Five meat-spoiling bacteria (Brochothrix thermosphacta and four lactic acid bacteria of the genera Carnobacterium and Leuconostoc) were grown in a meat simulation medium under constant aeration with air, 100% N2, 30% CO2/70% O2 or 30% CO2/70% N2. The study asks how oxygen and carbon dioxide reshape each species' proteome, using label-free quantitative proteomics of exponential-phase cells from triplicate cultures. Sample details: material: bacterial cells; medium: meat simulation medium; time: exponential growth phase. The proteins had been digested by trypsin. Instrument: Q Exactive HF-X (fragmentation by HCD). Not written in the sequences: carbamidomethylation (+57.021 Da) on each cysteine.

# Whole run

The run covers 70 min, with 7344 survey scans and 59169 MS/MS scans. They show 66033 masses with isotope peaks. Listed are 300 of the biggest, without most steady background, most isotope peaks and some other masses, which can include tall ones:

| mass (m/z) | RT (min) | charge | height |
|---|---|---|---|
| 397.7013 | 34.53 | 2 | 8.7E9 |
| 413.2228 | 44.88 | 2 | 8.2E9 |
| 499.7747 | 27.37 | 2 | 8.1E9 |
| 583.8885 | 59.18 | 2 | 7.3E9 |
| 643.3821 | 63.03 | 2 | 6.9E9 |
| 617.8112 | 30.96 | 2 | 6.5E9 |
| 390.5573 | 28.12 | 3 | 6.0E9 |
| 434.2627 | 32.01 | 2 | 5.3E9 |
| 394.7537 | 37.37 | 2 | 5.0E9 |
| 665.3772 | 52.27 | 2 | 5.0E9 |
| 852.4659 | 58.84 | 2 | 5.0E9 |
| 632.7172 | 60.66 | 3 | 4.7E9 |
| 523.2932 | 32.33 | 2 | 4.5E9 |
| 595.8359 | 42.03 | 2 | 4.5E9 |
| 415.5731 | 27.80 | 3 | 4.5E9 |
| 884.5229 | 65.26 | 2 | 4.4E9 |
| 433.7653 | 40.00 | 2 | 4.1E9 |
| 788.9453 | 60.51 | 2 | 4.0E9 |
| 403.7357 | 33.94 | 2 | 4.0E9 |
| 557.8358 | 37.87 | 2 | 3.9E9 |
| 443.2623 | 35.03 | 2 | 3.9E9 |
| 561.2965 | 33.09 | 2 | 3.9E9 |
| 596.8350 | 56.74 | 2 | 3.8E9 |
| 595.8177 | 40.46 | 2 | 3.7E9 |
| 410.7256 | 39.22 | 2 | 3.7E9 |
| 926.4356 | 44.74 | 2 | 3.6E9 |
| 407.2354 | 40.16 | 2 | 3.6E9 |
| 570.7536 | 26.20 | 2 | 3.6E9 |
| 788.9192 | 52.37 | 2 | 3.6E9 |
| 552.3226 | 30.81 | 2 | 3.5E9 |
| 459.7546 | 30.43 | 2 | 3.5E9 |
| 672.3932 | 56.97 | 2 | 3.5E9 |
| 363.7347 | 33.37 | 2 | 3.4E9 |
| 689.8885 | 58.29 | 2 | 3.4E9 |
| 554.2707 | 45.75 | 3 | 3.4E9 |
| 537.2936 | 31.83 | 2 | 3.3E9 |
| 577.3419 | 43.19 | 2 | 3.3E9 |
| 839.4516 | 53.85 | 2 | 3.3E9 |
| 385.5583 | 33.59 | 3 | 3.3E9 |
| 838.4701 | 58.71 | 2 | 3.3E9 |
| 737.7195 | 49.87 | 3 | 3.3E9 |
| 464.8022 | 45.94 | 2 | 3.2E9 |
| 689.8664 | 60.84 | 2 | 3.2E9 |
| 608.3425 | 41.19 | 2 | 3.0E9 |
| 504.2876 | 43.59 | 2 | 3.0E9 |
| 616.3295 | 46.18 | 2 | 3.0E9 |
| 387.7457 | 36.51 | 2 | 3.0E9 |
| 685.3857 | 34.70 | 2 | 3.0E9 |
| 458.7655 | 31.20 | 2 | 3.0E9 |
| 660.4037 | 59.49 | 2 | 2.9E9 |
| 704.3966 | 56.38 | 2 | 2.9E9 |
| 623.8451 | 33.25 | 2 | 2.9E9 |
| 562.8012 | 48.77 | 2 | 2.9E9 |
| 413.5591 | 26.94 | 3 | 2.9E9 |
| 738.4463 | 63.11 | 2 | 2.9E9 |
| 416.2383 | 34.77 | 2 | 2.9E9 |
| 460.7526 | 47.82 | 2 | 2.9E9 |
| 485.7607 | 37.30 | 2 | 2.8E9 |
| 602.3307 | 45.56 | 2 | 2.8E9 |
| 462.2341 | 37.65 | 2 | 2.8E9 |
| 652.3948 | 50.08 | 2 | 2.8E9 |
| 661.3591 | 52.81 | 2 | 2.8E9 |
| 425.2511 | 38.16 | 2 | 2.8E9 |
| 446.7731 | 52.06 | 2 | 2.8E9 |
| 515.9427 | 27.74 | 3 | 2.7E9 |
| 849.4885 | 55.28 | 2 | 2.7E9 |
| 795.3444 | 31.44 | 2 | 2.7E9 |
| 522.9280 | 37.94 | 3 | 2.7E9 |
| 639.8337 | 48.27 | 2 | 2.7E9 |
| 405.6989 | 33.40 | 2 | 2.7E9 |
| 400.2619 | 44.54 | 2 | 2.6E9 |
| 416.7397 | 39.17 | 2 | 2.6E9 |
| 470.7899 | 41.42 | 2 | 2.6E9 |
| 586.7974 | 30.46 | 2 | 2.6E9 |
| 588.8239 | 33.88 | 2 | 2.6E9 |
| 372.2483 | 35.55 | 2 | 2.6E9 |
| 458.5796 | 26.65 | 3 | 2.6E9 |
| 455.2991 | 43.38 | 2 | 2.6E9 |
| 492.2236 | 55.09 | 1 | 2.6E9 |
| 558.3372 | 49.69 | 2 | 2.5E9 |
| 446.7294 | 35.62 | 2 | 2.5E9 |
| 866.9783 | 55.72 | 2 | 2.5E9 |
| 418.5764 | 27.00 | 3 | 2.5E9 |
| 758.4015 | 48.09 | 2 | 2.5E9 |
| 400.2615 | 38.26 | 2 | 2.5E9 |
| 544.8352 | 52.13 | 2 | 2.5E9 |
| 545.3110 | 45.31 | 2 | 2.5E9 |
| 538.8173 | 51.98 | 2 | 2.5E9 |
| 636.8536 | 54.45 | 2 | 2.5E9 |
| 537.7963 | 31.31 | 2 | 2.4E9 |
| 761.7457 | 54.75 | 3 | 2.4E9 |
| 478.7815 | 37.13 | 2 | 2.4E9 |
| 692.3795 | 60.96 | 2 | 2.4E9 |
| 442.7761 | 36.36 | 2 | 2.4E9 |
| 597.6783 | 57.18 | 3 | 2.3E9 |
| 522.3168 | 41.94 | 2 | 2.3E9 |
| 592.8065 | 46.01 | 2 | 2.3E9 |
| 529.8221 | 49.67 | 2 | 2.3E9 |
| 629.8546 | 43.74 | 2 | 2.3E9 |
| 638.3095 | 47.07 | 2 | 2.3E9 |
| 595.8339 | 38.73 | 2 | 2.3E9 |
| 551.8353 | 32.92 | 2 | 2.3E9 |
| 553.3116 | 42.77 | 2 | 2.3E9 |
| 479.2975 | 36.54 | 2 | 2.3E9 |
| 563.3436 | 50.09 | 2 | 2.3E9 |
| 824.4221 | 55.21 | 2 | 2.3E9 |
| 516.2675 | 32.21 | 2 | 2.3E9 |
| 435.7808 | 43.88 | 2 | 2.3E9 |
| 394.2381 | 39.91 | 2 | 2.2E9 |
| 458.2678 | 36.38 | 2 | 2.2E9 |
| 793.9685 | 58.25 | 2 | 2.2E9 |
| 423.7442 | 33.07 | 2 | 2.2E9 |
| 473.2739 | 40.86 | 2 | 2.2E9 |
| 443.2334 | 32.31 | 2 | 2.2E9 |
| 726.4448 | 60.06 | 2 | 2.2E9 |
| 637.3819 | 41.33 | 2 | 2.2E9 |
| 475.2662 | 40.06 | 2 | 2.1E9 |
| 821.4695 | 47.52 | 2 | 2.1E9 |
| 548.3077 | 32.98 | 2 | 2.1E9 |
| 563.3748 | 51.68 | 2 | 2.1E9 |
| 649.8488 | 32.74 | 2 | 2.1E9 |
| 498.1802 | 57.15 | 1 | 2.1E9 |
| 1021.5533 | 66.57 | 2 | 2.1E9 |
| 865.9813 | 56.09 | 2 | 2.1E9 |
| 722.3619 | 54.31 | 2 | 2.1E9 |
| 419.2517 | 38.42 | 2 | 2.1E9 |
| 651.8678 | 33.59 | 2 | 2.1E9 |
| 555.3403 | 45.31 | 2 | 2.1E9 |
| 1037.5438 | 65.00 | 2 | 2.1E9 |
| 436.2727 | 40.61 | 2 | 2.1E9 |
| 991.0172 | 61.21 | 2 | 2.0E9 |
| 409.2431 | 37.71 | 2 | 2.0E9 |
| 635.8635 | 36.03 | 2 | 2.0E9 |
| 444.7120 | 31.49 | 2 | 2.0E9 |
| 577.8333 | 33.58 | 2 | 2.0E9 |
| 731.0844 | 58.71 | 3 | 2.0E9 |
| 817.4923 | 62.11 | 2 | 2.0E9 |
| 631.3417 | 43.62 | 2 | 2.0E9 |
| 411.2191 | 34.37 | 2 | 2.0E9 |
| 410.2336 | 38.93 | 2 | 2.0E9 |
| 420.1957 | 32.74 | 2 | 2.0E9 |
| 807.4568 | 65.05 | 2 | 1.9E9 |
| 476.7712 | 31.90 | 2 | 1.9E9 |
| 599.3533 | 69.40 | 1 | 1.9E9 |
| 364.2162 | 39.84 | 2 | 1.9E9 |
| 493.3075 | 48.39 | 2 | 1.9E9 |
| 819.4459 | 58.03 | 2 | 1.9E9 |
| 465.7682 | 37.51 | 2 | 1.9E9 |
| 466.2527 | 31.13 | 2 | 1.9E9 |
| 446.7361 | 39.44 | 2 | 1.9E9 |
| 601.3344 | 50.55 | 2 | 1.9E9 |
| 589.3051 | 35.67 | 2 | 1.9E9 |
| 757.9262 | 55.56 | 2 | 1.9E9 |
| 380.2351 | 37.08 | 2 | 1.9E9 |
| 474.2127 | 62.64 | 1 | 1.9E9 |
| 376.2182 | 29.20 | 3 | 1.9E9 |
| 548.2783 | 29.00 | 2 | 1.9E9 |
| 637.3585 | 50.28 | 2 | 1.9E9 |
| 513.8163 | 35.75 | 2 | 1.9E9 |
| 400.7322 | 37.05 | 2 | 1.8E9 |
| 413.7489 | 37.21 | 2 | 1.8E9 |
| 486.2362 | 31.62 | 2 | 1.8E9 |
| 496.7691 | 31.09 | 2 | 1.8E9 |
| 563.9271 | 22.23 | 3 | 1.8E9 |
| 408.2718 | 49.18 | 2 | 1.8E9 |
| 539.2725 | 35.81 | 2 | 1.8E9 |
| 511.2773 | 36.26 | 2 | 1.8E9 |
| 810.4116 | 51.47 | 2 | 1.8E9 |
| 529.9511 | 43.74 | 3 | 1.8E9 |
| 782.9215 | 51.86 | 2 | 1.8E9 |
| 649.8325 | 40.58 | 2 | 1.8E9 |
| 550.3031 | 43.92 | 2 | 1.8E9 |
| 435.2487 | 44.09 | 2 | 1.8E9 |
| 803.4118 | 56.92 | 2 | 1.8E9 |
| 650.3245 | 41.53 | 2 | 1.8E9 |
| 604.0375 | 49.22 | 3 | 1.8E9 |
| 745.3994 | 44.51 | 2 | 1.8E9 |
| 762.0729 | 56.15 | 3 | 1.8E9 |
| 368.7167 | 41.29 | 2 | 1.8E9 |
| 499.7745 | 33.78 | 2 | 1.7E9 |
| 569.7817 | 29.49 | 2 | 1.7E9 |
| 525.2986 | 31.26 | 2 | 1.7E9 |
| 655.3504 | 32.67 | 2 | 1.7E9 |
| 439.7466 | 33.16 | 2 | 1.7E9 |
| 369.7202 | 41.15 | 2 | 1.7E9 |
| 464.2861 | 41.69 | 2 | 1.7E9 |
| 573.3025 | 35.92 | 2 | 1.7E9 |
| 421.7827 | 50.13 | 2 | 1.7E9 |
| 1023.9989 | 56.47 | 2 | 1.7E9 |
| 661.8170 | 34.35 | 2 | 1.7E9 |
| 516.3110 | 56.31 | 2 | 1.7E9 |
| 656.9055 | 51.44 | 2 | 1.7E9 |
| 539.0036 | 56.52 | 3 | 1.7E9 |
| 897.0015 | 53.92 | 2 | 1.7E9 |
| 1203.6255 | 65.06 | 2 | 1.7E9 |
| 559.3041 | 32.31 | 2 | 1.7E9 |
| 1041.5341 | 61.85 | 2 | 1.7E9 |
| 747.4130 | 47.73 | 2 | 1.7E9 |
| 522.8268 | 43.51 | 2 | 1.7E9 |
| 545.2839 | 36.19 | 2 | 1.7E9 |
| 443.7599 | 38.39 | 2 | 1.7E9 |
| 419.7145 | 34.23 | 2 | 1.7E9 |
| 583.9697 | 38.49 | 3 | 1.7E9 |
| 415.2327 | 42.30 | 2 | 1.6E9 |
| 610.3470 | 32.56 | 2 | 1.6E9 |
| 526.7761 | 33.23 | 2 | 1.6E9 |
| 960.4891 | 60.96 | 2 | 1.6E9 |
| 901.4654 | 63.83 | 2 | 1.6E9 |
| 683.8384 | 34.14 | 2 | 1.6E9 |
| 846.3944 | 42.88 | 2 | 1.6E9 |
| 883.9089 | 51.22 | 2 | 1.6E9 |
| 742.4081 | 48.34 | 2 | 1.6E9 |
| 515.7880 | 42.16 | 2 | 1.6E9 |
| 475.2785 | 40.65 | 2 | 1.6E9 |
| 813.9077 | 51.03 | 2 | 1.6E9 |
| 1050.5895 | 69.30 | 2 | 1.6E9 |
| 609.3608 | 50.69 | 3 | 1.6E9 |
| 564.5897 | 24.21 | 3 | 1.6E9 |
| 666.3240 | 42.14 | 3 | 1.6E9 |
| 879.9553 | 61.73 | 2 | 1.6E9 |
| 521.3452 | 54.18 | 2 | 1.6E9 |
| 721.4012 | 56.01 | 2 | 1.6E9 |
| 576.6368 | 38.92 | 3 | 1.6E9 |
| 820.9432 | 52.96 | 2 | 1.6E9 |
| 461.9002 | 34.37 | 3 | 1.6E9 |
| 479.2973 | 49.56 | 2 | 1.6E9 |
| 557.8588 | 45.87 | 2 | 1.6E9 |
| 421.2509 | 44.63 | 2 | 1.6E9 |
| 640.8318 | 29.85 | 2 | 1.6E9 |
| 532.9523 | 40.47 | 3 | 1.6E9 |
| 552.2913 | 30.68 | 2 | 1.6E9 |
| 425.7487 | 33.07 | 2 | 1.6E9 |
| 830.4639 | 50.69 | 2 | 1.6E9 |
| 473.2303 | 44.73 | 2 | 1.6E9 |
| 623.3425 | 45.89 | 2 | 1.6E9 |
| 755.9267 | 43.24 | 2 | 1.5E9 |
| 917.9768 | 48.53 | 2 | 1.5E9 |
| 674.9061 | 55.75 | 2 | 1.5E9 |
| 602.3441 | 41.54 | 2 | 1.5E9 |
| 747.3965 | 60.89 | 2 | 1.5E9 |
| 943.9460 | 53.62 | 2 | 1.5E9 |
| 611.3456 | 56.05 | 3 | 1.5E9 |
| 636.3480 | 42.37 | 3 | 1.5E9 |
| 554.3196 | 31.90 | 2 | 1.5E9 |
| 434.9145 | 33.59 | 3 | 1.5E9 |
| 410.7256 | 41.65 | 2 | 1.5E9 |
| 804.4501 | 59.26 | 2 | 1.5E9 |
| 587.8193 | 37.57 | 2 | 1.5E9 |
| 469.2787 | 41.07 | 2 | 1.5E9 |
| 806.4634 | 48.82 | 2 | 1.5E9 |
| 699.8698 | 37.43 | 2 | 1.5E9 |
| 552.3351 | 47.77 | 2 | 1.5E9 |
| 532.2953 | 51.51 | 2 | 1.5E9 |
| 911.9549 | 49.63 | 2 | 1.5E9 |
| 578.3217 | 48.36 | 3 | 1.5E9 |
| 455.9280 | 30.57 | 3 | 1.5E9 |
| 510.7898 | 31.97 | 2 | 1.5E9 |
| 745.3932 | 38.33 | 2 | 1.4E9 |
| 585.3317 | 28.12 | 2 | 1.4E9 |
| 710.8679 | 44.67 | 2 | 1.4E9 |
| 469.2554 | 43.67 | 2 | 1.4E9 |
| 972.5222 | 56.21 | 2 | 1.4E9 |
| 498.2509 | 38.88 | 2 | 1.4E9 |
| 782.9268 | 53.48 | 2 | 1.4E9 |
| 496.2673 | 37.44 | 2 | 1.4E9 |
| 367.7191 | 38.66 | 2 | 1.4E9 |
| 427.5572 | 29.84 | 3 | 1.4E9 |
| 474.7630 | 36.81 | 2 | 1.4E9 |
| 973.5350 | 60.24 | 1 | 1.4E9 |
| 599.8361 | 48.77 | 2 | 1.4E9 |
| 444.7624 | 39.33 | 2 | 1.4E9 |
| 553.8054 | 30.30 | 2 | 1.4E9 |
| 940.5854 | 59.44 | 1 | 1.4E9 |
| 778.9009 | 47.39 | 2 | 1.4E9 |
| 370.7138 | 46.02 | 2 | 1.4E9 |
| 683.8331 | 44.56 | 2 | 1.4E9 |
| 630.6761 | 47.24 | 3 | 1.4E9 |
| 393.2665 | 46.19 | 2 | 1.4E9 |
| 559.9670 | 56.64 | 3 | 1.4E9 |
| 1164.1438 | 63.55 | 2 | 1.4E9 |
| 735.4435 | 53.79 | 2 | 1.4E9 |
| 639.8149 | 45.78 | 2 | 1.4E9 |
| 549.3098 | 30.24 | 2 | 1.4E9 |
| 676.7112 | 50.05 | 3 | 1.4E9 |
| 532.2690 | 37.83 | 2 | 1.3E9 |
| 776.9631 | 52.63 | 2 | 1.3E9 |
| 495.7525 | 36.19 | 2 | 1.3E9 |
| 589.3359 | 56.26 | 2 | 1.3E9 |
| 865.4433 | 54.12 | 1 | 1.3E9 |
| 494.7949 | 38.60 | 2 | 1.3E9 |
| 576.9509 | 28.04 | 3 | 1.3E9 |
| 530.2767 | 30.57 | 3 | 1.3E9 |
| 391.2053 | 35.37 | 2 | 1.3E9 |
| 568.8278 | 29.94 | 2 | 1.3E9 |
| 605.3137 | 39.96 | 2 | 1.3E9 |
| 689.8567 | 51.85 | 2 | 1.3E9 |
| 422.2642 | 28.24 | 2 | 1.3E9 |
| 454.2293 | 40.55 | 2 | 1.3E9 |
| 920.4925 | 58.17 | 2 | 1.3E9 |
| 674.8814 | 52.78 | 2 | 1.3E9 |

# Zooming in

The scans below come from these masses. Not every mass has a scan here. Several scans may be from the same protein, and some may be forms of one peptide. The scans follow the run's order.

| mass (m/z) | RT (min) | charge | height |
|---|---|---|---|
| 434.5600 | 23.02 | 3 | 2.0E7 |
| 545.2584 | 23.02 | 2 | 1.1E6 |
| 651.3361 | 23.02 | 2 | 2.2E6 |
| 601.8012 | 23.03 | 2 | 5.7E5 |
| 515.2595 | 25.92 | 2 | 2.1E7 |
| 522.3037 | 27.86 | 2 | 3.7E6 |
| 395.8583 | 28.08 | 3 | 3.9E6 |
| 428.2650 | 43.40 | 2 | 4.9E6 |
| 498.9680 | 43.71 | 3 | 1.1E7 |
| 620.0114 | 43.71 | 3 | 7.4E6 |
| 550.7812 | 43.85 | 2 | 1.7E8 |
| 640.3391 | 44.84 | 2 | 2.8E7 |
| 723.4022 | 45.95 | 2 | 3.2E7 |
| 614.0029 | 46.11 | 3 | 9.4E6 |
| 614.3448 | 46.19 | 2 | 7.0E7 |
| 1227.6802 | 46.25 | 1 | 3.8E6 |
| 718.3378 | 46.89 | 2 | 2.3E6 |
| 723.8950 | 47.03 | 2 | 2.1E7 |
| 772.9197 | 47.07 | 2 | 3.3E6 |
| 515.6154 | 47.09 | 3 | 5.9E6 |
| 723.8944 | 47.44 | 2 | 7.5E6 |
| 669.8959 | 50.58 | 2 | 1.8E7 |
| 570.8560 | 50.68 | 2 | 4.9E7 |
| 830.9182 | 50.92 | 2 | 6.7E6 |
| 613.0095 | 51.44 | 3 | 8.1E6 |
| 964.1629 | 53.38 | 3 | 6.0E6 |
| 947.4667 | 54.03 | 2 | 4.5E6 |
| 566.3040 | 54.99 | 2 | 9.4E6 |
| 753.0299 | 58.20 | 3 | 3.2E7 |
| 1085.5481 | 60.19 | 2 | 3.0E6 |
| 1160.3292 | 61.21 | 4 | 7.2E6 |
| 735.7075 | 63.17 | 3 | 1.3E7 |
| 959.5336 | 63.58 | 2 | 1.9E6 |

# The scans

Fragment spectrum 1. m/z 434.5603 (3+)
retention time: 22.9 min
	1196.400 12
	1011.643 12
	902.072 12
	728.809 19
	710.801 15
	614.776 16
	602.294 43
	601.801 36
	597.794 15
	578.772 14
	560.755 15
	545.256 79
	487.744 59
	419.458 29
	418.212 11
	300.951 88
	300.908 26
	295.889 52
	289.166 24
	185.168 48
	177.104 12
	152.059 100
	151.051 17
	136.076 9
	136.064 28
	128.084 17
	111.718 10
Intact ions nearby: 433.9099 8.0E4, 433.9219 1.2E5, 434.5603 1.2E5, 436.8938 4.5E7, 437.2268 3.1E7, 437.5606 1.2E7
Fragment ions:
545.256: y9²⁺
487.744: y8²⁺
185.168: a2
601.801: y10²⁺
289.166: y2
418.212: y3
Best hit: VIDSRPTDENR (99%)

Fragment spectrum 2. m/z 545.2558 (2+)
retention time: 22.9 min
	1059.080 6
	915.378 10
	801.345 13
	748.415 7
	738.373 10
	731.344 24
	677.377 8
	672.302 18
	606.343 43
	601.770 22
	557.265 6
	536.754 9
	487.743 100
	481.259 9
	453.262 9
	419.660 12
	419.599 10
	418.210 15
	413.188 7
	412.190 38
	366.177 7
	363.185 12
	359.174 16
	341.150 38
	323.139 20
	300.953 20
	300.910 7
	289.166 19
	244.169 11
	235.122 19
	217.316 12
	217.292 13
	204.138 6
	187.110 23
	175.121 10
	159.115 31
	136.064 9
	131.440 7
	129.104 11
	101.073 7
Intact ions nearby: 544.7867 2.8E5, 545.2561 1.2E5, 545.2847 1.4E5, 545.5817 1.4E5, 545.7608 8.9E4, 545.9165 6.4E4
Against scan 1, the neutral mass is about 212.16 Da lighter. The two peak together, so the shorter may have broken off the longer in the ion source. Shared peaks include scan 1's y2, y3 and y8²⁺.
Fragment ions:
487.743: y8²⁺
731.344: y6
289.166: y2
672.302: b6
359.174: b3
418.210: y3
801.345: b7
915.378: b8
175.121: y1
366.177: y6²⁺
557.265: b5
Best hit: DSRPTDENR (99%)

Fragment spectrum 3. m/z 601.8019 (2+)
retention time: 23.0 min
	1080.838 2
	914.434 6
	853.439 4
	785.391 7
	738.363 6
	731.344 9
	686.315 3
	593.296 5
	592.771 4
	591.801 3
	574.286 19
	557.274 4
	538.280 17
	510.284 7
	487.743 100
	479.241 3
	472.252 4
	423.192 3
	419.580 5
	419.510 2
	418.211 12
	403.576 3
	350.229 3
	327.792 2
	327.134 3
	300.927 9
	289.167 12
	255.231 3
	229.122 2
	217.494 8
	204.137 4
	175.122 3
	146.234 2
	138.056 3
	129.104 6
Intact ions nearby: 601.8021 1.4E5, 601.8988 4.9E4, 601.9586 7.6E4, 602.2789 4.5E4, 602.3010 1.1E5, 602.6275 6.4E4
Compared with scan 1, this peptide measures about 99.07 Da lighter. The two peak together, so the shorter may have broken off the longer in the ion source. The peaks in common include that scan's y2, y3 and y8²⁺.
Fragment ions:
487.743: y8²⁺
418.211: y3
289.167: y2
731.344: y6
785.391: b7
914.434: b8
175.122: y1
229.122: b2
Best hit: IDSRPTDENR (99%)

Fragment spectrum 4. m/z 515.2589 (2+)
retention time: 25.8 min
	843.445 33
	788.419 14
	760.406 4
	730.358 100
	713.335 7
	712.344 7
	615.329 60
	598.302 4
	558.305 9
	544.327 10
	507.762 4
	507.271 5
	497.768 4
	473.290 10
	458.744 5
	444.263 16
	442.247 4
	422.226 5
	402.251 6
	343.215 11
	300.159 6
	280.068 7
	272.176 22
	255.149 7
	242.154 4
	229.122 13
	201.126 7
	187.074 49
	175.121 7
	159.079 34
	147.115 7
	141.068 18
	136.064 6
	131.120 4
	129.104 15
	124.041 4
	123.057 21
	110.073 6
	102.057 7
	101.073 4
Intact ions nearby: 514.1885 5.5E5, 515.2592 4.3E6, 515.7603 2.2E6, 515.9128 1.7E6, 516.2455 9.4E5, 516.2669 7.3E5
Fragment ions:
730.358: y7
615.329: y6
187.074: b2
159.079: a2
843.445: y8
272.176: y2
444.263: y4
229.122: int. ID
343.215: y3
558.305: y5
102.057: immonium E
175.121: y1
255.149: y2-NH3
201.126: int. ID-CO
713.335: y7-NH3
712.344: y7-H2O
300.159: b3
422.226: y8²⁺
598.302: y6-NH3
Best hit: GEIDGNTAPR (99%)

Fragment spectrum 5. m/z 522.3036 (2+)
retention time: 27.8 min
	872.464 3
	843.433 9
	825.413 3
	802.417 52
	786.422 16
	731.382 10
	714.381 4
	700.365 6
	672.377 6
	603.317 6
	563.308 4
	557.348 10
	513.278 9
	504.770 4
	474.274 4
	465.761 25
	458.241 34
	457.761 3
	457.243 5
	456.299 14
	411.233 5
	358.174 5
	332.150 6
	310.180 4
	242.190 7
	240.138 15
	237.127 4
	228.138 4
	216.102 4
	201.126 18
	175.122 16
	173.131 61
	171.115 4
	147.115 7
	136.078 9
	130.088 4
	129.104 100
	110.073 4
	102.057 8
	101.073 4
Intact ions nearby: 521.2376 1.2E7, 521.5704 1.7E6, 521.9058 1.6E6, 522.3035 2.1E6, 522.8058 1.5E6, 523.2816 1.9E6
Fragment ions:
802.417: y7
465.761: y8²⁺
175.122: y1
731.382: y6
102.057: immonium E
242.190: b2
603.317: y5
457.243: y4-NH3
474.274: y4
101.073: immonium Q
Best hit: IKAQELADR (99%)

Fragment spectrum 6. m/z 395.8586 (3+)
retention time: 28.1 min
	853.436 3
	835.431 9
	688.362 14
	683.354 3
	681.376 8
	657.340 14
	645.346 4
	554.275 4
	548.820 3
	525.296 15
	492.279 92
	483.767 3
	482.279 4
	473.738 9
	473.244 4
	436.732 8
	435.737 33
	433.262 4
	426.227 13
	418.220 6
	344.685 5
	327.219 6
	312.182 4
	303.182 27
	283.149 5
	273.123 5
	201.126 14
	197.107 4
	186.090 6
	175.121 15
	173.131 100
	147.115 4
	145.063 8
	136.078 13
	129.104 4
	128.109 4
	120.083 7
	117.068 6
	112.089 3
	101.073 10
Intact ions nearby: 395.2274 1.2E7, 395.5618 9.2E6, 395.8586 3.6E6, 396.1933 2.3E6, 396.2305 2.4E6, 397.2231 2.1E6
Fragment ions: none
Best hit: unknown

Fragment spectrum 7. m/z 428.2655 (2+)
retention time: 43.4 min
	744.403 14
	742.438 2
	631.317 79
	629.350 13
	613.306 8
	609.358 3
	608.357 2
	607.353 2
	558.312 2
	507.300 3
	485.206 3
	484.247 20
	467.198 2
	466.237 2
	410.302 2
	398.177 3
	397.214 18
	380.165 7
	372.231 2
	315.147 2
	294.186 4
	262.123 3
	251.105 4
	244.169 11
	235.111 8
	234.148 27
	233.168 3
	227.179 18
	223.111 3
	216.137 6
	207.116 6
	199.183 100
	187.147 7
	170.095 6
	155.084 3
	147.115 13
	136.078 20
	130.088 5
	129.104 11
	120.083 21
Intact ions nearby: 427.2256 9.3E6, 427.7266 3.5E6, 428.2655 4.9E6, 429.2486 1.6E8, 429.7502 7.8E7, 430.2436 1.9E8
Fragment ions:
199.183: a2
227.179: b2
147.115: y1
629.350: y6
129.104: y1-H2O
244.169: y2
130.088: y1-NH3
558.312: y5
372.231: y4
742.438: y7
315.147: int. AWG
Best hit: LIAWGAPK (99%)

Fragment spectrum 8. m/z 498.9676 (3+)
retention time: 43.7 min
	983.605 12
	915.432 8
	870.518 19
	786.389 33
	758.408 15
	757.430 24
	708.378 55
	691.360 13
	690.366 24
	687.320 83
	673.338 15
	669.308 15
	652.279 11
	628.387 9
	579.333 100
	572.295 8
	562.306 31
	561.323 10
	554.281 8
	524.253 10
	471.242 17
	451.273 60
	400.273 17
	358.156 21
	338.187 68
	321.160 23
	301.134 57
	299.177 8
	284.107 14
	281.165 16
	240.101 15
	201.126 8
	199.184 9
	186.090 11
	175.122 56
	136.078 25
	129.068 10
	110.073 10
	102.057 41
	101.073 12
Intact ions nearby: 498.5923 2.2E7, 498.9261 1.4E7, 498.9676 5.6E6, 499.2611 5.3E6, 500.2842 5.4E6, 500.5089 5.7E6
Fragment ions:
175.122: y1
102.057: immonium E
757.430: y6
870.518: y7
400.273: y3
101.073: immonium Q
983.605: y8
628.387: y5
Best hit: VNGQLLIEEVPKR (90%)

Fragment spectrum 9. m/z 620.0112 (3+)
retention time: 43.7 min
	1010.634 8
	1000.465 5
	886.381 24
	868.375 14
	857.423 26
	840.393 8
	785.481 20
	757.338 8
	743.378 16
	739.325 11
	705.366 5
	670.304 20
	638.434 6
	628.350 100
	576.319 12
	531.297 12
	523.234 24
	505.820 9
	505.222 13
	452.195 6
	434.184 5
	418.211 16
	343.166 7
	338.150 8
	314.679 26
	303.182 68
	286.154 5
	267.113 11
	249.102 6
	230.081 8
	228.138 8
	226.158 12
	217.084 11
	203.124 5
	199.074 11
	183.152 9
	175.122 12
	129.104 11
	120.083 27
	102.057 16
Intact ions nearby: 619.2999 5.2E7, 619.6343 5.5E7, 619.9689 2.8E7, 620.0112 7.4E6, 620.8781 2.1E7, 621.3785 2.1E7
Fragment ions:
576.319: y6
175.122: y1
638.434: b6
705.366: y7
Best hit: SKVPLLIASDEEGGTVSR (60%)

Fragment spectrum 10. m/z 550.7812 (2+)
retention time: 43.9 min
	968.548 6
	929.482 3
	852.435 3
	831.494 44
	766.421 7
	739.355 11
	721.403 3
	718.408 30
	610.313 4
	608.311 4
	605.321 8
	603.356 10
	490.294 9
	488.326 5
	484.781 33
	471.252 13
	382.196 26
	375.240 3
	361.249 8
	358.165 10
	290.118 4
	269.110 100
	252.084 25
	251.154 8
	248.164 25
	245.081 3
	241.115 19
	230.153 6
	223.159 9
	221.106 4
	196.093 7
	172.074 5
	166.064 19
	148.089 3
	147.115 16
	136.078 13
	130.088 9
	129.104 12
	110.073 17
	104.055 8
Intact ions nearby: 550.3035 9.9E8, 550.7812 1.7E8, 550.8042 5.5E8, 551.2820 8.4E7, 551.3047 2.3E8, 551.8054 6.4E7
Fragment ions:
136.078: immonium Y
603.356: y5
766.421: y6
172.074: b2
488.326: y4
929.482: y7
375.240: y3
Best hit: GNYYDISIR (90%)
Probably co-isolated: MHILDEITK, charge 2, m/z 550.30; its peaks: y1 147.115, y2 248.164, b2 269.110, y3 361.249, b3 382.196, y4 490.294, y5 605.321, b5 610.313, y6 718.408, b6 739.355, y7 831.494, b7 852.435, y8 968.548

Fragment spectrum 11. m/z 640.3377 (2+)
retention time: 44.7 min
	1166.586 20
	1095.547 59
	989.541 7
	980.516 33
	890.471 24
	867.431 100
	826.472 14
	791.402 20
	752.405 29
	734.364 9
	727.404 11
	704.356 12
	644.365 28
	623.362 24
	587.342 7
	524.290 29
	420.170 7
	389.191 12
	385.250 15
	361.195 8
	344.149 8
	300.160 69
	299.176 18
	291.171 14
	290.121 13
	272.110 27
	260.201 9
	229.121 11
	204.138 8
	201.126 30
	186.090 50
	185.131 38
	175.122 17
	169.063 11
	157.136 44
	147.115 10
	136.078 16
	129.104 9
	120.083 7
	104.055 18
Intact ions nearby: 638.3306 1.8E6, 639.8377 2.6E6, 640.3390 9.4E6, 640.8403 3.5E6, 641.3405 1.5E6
Fragment ions:
867.431: y7
300.160: b3
1095.547: y9
157.136: a2
185.131: b2
980.516: y8
201.126: int. DI-CO
752.405: y6
524.290: y4
623.362: y5
1166.586: y10
175.122: y1
136.078: immonium Y
229.121: int. DI
344.149: int. DID
Best hit: LADIDEVSYVR (99%)

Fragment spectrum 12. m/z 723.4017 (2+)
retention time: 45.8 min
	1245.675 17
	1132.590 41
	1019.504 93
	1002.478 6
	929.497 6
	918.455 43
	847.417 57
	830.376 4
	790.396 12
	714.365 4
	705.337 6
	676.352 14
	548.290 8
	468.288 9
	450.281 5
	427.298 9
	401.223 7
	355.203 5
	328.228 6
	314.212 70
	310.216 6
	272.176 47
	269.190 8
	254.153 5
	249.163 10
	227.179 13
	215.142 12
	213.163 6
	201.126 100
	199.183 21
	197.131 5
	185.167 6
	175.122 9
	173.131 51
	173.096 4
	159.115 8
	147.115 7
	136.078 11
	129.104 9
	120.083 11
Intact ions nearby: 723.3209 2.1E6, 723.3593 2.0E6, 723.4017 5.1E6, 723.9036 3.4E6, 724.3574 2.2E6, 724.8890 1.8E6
Fragment ions:
201.126: b2
1019.504: y10
314.212: b3
847.417: y8
173.131: a2
272.176: y2
918.455: y9
1132.590: y11
199.183: int. II-CO
1245.675: y12
676.352: y6
227.179: int. II
215.142: int. IT
790.396: y7
120.083: immonium F
175.122: y1
427.298: b4
548.290: y4
401.223: y3
213.163: int. VI
328.228: int. IIT
185.167: int. VI-CO
310.216: int. IIT-H2O
1002.478: y10-NH3
197.131: int. IT-H2O
173.096: int. TA
Best hit: TVIITAGNGAFEPR (99%)

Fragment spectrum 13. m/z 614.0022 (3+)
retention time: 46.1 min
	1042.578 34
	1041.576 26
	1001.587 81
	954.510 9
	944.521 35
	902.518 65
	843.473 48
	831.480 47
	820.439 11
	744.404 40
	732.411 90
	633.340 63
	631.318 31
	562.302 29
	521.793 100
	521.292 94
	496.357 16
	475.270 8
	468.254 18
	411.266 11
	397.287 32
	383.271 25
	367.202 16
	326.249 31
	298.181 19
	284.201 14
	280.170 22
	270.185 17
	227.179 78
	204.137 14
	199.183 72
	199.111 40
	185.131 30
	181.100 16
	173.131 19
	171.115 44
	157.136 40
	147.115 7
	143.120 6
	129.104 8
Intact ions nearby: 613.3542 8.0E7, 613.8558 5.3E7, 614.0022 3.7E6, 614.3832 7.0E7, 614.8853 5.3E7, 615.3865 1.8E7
Fragment ions: none
Best hit: no confident match

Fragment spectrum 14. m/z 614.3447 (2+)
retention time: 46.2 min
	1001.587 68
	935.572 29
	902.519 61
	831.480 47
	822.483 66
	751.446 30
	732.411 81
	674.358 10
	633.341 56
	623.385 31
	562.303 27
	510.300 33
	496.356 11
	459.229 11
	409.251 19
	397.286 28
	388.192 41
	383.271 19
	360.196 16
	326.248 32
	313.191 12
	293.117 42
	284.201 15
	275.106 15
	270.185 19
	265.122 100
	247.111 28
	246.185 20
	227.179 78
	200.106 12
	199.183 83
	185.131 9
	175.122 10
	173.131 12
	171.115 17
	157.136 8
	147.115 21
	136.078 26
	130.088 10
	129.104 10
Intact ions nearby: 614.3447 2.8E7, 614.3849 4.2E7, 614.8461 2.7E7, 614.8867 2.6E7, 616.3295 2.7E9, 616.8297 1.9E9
Fragment ions:
265.122: a2
822.483: y7
293.117: b2
388.192: b3-H2O
510.300: y4
623.385: y5
751.446: y6
935.572: y8
136.078: immonium Y
147.115: y1
246.185: y2
409.251: y3
275.106: b2-H2O
313.191: int. LAQ
459.229: b4-H2O
130.088: y1-NH3
129.104: y1-H2O
Best hit: EYLAQITYVK (99%)
Probably co-isolated: IIVAVVASNVSR, charge 2, m/z 614.38; its peaks: y1 175.122, b2 227.179, b3 326.248, b4 397.286, b5 496.356, y5 562.303, y6 633.341, y7 732.411, y8 831.480, y9 902.519, y10 1001.587

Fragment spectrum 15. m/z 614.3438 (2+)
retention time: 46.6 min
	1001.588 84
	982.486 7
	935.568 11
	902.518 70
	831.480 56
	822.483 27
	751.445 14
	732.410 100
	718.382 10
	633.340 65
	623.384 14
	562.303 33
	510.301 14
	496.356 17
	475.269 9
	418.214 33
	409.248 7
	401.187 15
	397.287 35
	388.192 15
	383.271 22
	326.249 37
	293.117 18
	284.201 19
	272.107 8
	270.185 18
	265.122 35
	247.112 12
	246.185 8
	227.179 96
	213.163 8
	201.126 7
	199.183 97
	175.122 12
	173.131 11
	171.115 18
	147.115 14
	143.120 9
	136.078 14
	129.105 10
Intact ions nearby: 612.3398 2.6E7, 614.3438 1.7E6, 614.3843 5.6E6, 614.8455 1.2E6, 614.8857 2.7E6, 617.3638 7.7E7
Same precursor as scan 14 and at about the same time. Shared peaks include scan 14's y1, y2, y3, y4, y5, y6, y7 and y8.
Fragment ions:
265.122: a2
822.483: y7
293.117: b2
388.192: b3-H2O
751.445: y6
147.115: y1
623.384: y5
136.078: immonium Y
510.301: y4
935.568: y8
718.382: b6
129.105: y1-H2O
246.185: y2
409.248: y3
Best hit: EYLAQITYVK (99%)
Probably co-isolated: IIVAVVASNVSR, charge 2, m/z 614.38; its peaks: y1 175.122, b2 227.179, b3 326.249, b4 397.287, y4 475.269, b5 496.356, y5 562.303, y6 633.340, y7 732.410, y8 831.480, y9 902.518, y10 1001.588

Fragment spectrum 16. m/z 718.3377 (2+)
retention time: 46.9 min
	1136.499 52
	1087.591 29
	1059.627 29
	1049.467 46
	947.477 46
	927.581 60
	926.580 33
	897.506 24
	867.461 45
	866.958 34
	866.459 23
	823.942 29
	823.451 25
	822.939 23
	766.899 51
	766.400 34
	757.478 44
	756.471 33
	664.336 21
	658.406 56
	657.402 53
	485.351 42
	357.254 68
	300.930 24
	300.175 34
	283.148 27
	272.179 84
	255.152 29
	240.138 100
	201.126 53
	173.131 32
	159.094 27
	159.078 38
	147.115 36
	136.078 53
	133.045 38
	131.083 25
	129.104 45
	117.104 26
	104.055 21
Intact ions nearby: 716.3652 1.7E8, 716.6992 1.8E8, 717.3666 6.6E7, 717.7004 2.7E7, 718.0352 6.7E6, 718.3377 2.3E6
Fragment ions:
272.179: a2
1136.499: y10
1049.467: y9
147.115: y1
300.175: b2
159.094: immonium W
Best hit: WLSPENFDNEGK (90%)

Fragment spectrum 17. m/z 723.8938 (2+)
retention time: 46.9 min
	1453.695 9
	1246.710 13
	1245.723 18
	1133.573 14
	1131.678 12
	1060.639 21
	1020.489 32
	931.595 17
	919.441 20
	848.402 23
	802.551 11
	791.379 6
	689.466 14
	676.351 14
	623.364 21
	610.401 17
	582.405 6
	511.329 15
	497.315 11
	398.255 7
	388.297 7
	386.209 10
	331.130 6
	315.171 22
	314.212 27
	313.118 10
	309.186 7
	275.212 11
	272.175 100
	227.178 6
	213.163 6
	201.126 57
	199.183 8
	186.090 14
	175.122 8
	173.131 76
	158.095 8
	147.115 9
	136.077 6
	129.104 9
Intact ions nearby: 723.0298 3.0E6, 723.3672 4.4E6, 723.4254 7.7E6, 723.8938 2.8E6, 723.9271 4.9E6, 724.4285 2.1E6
Relative to scan 12, this peptide measures about 0.98 Da heavier. Shared peaks include scan 12's b2, b3, y1, y2 and y6. Moved by the same mass: that scan's y7 to 791.379, y8 to 848.402, y9 to 919.441, y10 to 1020.489, y11 to 1133.573.
Fragment ions:
272.175: y2
173.131: a2
201.126: b2
1020.489: y10
314.212: b3
848.402: y8
919.441: y9
1133.573: y11
676.351: y6
158.095: y1-NH3
199.183: int. II-CO
175.122: y1
791.379: y7
213.163: int. VI
227.178: int. II
Best hit: TVIITAGN(+0.98)GAFEPR (99%)

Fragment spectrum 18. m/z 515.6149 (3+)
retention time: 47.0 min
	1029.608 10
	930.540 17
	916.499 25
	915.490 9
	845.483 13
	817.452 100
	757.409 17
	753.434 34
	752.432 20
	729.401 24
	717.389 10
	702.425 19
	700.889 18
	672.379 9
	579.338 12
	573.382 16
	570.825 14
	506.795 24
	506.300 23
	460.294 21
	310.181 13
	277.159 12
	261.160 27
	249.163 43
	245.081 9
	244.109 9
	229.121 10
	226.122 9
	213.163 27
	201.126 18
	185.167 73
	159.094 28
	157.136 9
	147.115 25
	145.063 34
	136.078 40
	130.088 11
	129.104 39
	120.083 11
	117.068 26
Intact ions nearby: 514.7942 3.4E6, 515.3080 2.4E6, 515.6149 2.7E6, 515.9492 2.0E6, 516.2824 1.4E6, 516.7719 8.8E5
Fragment ions:
129.104: y1-H2O
145.063: b2
159.094: immonium W
261.160: y2
117.068: a2
147.115: y1
506.795: y9-NH3²⁺
729.401: y13²⁺
506.300: y9-H2O²⁺
700.889: y12²⁺
570.825: y10-NH3²⁺
845.483: y7
579.338: y10²⁺
130.088: y1-NH3
1029.608: y9
717.389: y6
672.379: y11²⁺
Best hit: SGGWQAIKDDIINK (99%)
Probably co-isolated: VLDELTLAR, charge 2, m/z 515.31; its peaks: b2 213.163, y4 460.294, y5 573.382, y6 702.425, y7 817.452, y8 930.540

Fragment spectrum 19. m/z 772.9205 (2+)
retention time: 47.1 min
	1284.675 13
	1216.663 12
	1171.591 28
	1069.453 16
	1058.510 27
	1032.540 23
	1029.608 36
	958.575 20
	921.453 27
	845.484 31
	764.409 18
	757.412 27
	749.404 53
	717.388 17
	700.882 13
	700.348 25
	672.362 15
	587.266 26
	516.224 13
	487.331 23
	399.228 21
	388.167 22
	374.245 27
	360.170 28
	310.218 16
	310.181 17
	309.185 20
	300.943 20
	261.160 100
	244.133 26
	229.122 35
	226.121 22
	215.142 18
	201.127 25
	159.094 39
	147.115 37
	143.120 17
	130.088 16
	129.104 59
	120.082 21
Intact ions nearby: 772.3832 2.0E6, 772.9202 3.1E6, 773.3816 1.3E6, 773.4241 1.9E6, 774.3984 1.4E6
Same neutral mass as scan 18, in a different charge state and at about the same time. Shared peaks include scan 18's y1, y2, y6, y7 and y9.
Fragment ions:
261.160: y2
129.104: y1-H2O
159.094: immonium W
147.115: y1
1029.608: y9
229.122: int. DI
845.484: y7
1171.591: b11
360.170: a4
1058.510: b10
374.245: y3
587.266: b6
244.133: y2-NH3
700.348: b7
201.127: int. DI-CO
487.331: y4
388.167: b4
958.575: y8
764.409: precursor-NH3²⁺
717.388: y6
130.088: y1-NH3
516.224: b5
1284.675: b12
Best hit: SGGWQAIKDDIINK (99%)

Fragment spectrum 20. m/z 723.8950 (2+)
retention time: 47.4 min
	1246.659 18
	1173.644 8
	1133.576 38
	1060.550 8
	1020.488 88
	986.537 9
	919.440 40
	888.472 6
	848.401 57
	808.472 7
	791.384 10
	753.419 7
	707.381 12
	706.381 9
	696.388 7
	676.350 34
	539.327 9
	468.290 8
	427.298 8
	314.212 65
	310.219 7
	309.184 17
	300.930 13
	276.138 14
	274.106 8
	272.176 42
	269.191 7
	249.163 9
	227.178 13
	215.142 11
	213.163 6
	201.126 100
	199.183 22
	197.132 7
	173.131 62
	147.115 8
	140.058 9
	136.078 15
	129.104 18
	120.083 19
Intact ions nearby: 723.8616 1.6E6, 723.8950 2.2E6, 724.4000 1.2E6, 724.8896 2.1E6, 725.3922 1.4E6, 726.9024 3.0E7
The same precursor as scan 17 and at about the same time. The peaks in common include scan 17's b3, y2, y6, y7, y8, y9, y10 and y11.
Fragment ions:
201.126: b2
1020.488: y10
314.212: b3
173.131: a2
848.401: y8
272.176: y2
919.440: y9
1133.576: y11
676.350: y6
199.183: int. II-CO
120.083: immonium F
1246.659: y12
276.138: int. GAF
227.178: int. II
215.142: int. IT
791.384: y7
427.298: b4
197.132: int. IT-H2O
753.419: b8-H2O
213.163: int. VI
Best hit: TVIITAGN(+0.98)GAFEPR (99%)

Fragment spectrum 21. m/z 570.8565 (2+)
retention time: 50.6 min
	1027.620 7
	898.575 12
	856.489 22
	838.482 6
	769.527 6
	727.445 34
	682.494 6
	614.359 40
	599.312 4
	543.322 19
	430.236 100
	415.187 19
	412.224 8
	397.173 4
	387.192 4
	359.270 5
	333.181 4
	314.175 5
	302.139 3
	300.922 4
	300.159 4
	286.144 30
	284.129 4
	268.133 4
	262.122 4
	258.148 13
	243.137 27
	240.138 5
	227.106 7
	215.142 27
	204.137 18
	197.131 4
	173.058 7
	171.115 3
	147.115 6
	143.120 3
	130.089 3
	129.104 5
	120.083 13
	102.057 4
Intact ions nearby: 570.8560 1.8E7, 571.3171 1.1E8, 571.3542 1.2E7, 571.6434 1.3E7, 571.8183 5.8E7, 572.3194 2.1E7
Fragment ions:
215.142: a2
243.137: b2
898.575: y8
1027.620: y9
147.115: y1
682.494: y6
769.527: y7
129.104: y1-H2O
359.270: y3
102.057: immonium E
130.089: y1-NH3
Best hit: IEESPLIIVK (99%)
Probably co-isolated: DGLEIALPEGK, charge 2, m/z 571.32; its peaks: b2 173.058, y2 204.137, b3 286.144, y3 333.181, b4 415.187, y4 430.236, y5 543.322, b6 599.312, y6 614.359, y7 727.445, y8 856.489

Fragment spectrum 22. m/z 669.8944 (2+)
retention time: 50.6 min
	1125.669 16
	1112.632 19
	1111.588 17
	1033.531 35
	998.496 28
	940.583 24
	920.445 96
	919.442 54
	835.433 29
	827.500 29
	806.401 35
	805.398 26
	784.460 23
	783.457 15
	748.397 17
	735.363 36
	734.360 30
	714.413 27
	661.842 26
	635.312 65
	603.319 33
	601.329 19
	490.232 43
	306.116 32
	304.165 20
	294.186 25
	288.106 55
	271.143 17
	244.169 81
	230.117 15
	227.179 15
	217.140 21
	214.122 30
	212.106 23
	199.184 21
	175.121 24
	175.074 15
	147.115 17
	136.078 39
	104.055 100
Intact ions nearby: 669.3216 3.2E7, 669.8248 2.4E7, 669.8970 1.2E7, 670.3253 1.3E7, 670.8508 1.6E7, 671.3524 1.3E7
Against scan 8, this peptide measures about 156.11 Da lighter. Moved by the same mass: scan 8's y3 to 244.169 (y2 here), y6 to 601.329 (y5 here), y7 to 714.413 (y6 here), y8 to 827.500 (y7 here).
Fragment ions:
244.169: y2
214.122: b2
827.500: y7
714.413: y6
940.583: y8
601.329: y5
147.115: y1
271.143: b3
1125.669: y10
Best hit: VNGQLLIEEVPK (99%)

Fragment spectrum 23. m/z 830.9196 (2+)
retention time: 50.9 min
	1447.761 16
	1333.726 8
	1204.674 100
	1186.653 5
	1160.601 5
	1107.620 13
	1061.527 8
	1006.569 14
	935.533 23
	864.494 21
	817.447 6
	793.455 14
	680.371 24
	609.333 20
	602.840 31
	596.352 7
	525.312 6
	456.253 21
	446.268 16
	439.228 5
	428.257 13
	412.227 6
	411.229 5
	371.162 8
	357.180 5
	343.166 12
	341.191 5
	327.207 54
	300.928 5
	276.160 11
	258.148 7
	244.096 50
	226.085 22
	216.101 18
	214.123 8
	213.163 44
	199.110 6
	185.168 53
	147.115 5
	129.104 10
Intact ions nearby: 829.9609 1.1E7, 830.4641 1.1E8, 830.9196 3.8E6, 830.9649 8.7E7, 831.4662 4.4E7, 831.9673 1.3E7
Fragment ions:
258.148: b2
147.115: y1
Best hit: KEYDESLLELMYK (55%)

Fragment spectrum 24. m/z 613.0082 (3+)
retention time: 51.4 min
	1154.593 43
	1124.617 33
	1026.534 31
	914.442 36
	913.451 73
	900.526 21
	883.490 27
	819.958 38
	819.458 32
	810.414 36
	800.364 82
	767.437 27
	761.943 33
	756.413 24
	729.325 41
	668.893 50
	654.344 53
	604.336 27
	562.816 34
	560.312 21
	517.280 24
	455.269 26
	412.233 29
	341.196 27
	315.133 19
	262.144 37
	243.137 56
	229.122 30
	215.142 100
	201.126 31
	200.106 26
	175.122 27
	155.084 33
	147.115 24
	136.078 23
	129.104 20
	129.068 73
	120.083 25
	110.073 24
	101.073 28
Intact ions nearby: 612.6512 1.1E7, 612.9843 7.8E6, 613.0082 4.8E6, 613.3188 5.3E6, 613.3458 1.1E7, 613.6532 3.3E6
Fragment ions:
129.068: b2
668.893: y12²⁺
819.958: y15²⁺ M+1
262.144: y2
562.816: y10²⁺
761.943: y14²⁺
1124.617: y10
819.458: y15²⁺
101.073: a2
883.490: y17²⁺
455.269: int. NIIN
200.106: b3
147.115: y1
110.073: immonium H
560.312: y5
900.526: y8
129.104: y1-H2O
315.133: b4
Best hit: AGADSVLVSHNIINAIDK (99%)
Probably co-isolated: IEGDGPIGAIIADSDAHGK, charge 3, m/z 612.65; its peaks: b2 243.137, y3 341.196, y4 412.233, y7 729.325, y8 800.364, b9 810.414, y9 913.451, y10 1026.534, y12 1154.593

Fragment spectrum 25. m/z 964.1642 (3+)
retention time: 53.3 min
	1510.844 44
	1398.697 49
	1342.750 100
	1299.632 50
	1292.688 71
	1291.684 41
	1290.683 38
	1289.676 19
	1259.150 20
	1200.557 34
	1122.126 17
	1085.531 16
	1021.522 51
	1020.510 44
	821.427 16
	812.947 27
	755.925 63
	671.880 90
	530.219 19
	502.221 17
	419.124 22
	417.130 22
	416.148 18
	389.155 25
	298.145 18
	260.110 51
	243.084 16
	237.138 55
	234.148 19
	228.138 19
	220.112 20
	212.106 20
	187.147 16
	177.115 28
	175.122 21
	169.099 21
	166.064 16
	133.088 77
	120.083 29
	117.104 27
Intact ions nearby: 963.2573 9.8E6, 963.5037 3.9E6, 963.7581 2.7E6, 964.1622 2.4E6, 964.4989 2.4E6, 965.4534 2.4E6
Fragment ions:
1342.750: y12
671.880: y12²⁺
755.925: y14²⁺
260.110: b2
1510.844: y14
120.083: immonium F
812.947: y15²⁺
389.155: b3
175.122: y1
1122.126: y21²⁺
Best hit: VCEEEGTSFLLNPAPAADIQTETLKR with an M+1 precursor (90%)

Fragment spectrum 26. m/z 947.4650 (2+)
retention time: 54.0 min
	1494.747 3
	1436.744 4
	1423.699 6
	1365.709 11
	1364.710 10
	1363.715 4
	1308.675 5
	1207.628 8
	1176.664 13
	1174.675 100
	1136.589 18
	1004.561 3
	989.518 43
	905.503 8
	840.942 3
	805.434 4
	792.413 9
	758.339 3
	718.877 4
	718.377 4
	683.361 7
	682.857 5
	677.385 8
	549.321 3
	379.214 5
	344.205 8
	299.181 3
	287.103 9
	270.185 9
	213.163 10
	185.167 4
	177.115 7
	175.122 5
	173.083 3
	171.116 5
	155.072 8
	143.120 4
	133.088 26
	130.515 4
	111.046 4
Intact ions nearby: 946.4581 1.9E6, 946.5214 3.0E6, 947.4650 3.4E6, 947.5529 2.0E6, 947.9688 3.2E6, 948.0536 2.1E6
Fragment ions:
989.518: y8
1136.589: y9
287.103: b3
1207.628: y10
1423.699: y12
175.122: y1
1308.675: y11
805.434: y6
1494.747: y13
758.339: b8
Best hit: GNDLADTAFPSPQELYR (99%)

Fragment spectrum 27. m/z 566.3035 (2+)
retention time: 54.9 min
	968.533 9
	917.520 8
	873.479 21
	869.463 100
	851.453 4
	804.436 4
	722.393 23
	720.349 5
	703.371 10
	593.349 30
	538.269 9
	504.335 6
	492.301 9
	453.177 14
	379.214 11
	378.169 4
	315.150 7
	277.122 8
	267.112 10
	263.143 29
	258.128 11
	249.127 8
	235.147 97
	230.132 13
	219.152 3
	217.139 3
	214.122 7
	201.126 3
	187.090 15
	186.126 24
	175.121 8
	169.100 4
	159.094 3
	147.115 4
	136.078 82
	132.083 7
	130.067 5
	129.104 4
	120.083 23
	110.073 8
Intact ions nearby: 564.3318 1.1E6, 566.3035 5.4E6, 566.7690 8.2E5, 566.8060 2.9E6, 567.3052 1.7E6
Fragment ions:
869.463: y7
235.147: a2
136.078: immonium Y
593.349: y5
263.143: b2
120.083: immonium F
722.393: y6
379.214: y3
492.301: y4
968.533: y8
277.122: int. FE
175.121: y1
249.127: int. FE-CO
378.169: int. FET
851.453: y7-H2O
Best hit: YVFETLGFR (99%)

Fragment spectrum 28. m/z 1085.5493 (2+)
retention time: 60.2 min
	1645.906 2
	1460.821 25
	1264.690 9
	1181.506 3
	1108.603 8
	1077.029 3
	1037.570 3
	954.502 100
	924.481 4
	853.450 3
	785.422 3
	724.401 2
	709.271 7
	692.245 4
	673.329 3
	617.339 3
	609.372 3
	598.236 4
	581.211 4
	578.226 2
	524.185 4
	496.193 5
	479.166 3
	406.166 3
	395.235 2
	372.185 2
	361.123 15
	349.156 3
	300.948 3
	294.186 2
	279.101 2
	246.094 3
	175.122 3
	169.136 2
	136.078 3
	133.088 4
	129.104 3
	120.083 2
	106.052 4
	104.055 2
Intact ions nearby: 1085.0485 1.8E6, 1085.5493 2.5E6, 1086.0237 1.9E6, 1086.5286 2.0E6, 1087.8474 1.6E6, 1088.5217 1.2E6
Fragment ions:
1460.821: y14
361.123: b3
1264.690: y12
1108.603: y10
709.271: b6
496.193: a4
924.481: y8
692.245: b6-NH3
524.185: b4
581.211: b5
853.450: y7
129.104: y1-H2O
1037.570: y9
349.156: int. YGQ
246.094: b2
136.078: immonium Y
609.372: y5
395.235: y3
120.083: immonium F
294.186: y2
1645.906: y16
104.055: immonium M
724.401: y6
Best hit: MNDYGQPVGVALAEDTLTFK with an M+1 precursor (99%)

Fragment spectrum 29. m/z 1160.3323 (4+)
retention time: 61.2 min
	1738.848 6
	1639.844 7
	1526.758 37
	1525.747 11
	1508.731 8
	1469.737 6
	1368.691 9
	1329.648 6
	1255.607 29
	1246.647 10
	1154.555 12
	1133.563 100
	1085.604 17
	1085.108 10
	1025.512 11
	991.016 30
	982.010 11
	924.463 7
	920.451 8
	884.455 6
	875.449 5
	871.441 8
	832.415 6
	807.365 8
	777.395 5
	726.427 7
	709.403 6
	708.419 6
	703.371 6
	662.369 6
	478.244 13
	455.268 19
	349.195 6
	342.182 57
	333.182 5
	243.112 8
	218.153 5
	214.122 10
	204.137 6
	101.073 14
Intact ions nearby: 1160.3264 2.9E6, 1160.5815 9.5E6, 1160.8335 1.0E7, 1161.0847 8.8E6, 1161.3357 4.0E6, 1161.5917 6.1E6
Fragment ions: none
Best hit: no reliable match

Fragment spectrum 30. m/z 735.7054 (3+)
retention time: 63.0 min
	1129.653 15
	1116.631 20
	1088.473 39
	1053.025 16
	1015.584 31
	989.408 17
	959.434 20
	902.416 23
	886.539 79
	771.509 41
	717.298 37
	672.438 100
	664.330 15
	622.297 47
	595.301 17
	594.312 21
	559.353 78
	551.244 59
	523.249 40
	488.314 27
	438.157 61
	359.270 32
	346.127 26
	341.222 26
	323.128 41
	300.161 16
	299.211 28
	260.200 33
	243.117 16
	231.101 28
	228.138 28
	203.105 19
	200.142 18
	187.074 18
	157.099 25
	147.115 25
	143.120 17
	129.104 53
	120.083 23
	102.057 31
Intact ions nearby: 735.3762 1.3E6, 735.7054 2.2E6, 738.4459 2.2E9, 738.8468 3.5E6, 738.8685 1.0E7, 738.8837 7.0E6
Fragment ions: none
Best hit: unidentified

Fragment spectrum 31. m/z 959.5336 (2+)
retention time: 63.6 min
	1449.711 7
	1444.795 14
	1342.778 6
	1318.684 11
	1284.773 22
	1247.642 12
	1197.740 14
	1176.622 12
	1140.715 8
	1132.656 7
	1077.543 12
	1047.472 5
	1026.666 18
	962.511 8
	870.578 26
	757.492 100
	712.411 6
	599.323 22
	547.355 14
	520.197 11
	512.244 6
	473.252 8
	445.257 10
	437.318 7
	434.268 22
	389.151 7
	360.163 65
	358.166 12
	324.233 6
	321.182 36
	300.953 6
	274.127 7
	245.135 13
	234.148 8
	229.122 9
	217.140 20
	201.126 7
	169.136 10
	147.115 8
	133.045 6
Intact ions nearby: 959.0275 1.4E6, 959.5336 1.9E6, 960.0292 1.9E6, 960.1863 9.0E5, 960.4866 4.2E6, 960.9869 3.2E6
Fragment ions:
757.492: y7
360.163: b3
321.182: y3
870.578: y8
1284.773: y13
434.268: y4
217.140: a2
1026.666: y10
547.355: y5
1444.795: y14
1197.740: y12
245.135: b2
520.197: int. MDLC
445.257: a4
147.115: y1
1140.715: y11
234.148: y2
473.252: b4
201.126: int. LS
274.127: int. LC
437.318: int. IPLL
133.045: immonium C(cam)
324.233: int. IPL
1047.472: b10
Best hit: IMDLCSGNGVIPLLLSSK with an M+1 precursor (90%)
Probably co-isolated: IDELMAAVDSYIPTPER, charge 2, m/z 960.49; its peaks: b2 229.122, b3 358.166, y5 599.323, y6 712.411, y8 962.511, y9 1077.543, y11 1247.642, y12 1318.684

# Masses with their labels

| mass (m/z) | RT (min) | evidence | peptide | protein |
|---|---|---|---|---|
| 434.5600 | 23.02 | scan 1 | VIDSRPTDENR | nrdR |
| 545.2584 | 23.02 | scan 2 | DSRPTDENR | nrdR |
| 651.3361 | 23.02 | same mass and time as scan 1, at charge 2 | VIDSRPTDENR | nrdR |
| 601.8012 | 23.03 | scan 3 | IDSRPTDENR | nrdR |
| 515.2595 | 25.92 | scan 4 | GEIDGNTAPR | rsbV |
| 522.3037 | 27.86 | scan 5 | IKAQELADR | Ferredoxin--NADP reductase (A0A1D2KG41) |
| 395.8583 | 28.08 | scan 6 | unknown | - |
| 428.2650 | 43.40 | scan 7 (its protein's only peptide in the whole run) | LIAWGAPK | Uncharacterized protein (A0A1D2KZH7) (rests on one peptide) |
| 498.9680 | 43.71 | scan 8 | VNGQLLIEEVPKR | rsbV |
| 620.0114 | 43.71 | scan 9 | SKVPLLIASDEEGGTVSR (uncertain) | beta-N-acetylhexosaminidase (A0A1D2LK72), if the peptide is right |
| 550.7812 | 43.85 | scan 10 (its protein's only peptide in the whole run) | GNYYDISIR | Uncharacterized protein (A0A1D2LQG5) (rests on one peptide) |
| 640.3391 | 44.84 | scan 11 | LADIDEVSYVR | nrdR |
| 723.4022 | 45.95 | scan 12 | TVIITAGNGAFEPR | Ferredoxin--NADP reductase (A0A1D2KG41) |
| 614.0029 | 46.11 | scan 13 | unknown | - |
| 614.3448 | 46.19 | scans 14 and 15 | EYLAQITYVK | Uncharacterized protein (A0A2X0QQY7) |
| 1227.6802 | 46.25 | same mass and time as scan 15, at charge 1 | EYLAQITYVK | Uncharacterized protein (A0A2X0QQY7) |
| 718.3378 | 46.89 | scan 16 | WLSPENFDNEGK | N-acetyltransferase (A0A291BWM2) |
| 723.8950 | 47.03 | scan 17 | TVIITAGN(+0.98)GAFEPR | Ferredoxin--NADP reductase (A0A1D2KG41) |
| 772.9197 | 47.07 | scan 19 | SGGWQAIKDDIINK | beta-N-acetylhexosaminidase (A0A1D2LK72) |
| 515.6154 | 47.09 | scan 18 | SGGWQAIKDDIINK | beta-N-acetylhexosaminidase (A0A1D2LK72) |
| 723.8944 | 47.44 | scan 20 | TVIITAGN(+0.98)GAFEPR | Ferredoxin--NADP reductase (A0A1D2KG41) |
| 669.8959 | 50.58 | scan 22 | VNGQLLIEEVPK | rsbV |
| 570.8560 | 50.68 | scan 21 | IEESPLIIVK | nrdR |
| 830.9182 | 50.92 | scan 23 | KEYDESLLELMYK (uncertain) | - |
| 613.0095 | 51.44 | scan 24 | AGADSVLVSHNIINAIDK | beta-N-acetylhexosaminidase (A0A1D2LK72) |
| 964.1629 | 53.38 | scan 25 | VCEEEGTSFLLNPAPAADIQTETLKR with an M+1 precursor | rbsK |
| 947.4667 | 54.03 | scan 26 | GNDLADTAFPSPQELYR | beta-N-acetylhexosaminidase (A0A1D2LK72) |
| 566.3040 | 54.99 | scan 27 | YVFETLGFR | N-acetyltransferase (A0A291BWM2) |
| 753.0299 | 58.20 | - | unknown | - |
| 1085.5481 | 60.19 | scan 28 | MNDYGQPVGVALAEDTLTFK with an M+1 precursor | N-acetyltransferase (A0A291BWM2) |
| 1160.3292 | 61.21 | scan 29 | unknown | - |
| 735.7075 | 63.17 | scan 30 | unknown | - |
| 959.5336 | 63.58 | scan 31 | IMDLCSGNGVIPLLLSSK with an M+1 precursor | trmNF |

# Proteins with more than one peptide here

- Scans 1, 2, 3, 11 and 21: 5 peptides of Transcriptional repressor NrdR (nrdR, A0A1D2JZX9). These scans cover residues 13-23, 44-53 and 116-126 of its 152 residues.
- Scans 4, 8 and 22: 3 peptides of Anti-sigma factor antagonist (rsbV, A0A1D2K883). These scans cover residues 21-30 and 74-86 of its 114 residues.
- Scans 5, 12, 17 and 20: 2 peptides of Ferredoxin--NADP reductase (CNY62_07460, A0A1D2KG41). These scans cover residues 70-78 and 120-133 of its 339 residues.
- Scans 16, 27 and 28: 3 peptides of N-acetyltransferase (CNY62_03755, A0A291BWM2). These scans cover residues 31-50, 171-179 and 240-251 of its 259 residues.
- Scans 18, 19, 24 and 26: 3 peptides of beta-N-acetylhexosaminidase (CNY62_00435, A0A1D2LK72). These scans cover residues 147-177 and 276-293 of its 395 residues. Scan 9 may belong here too.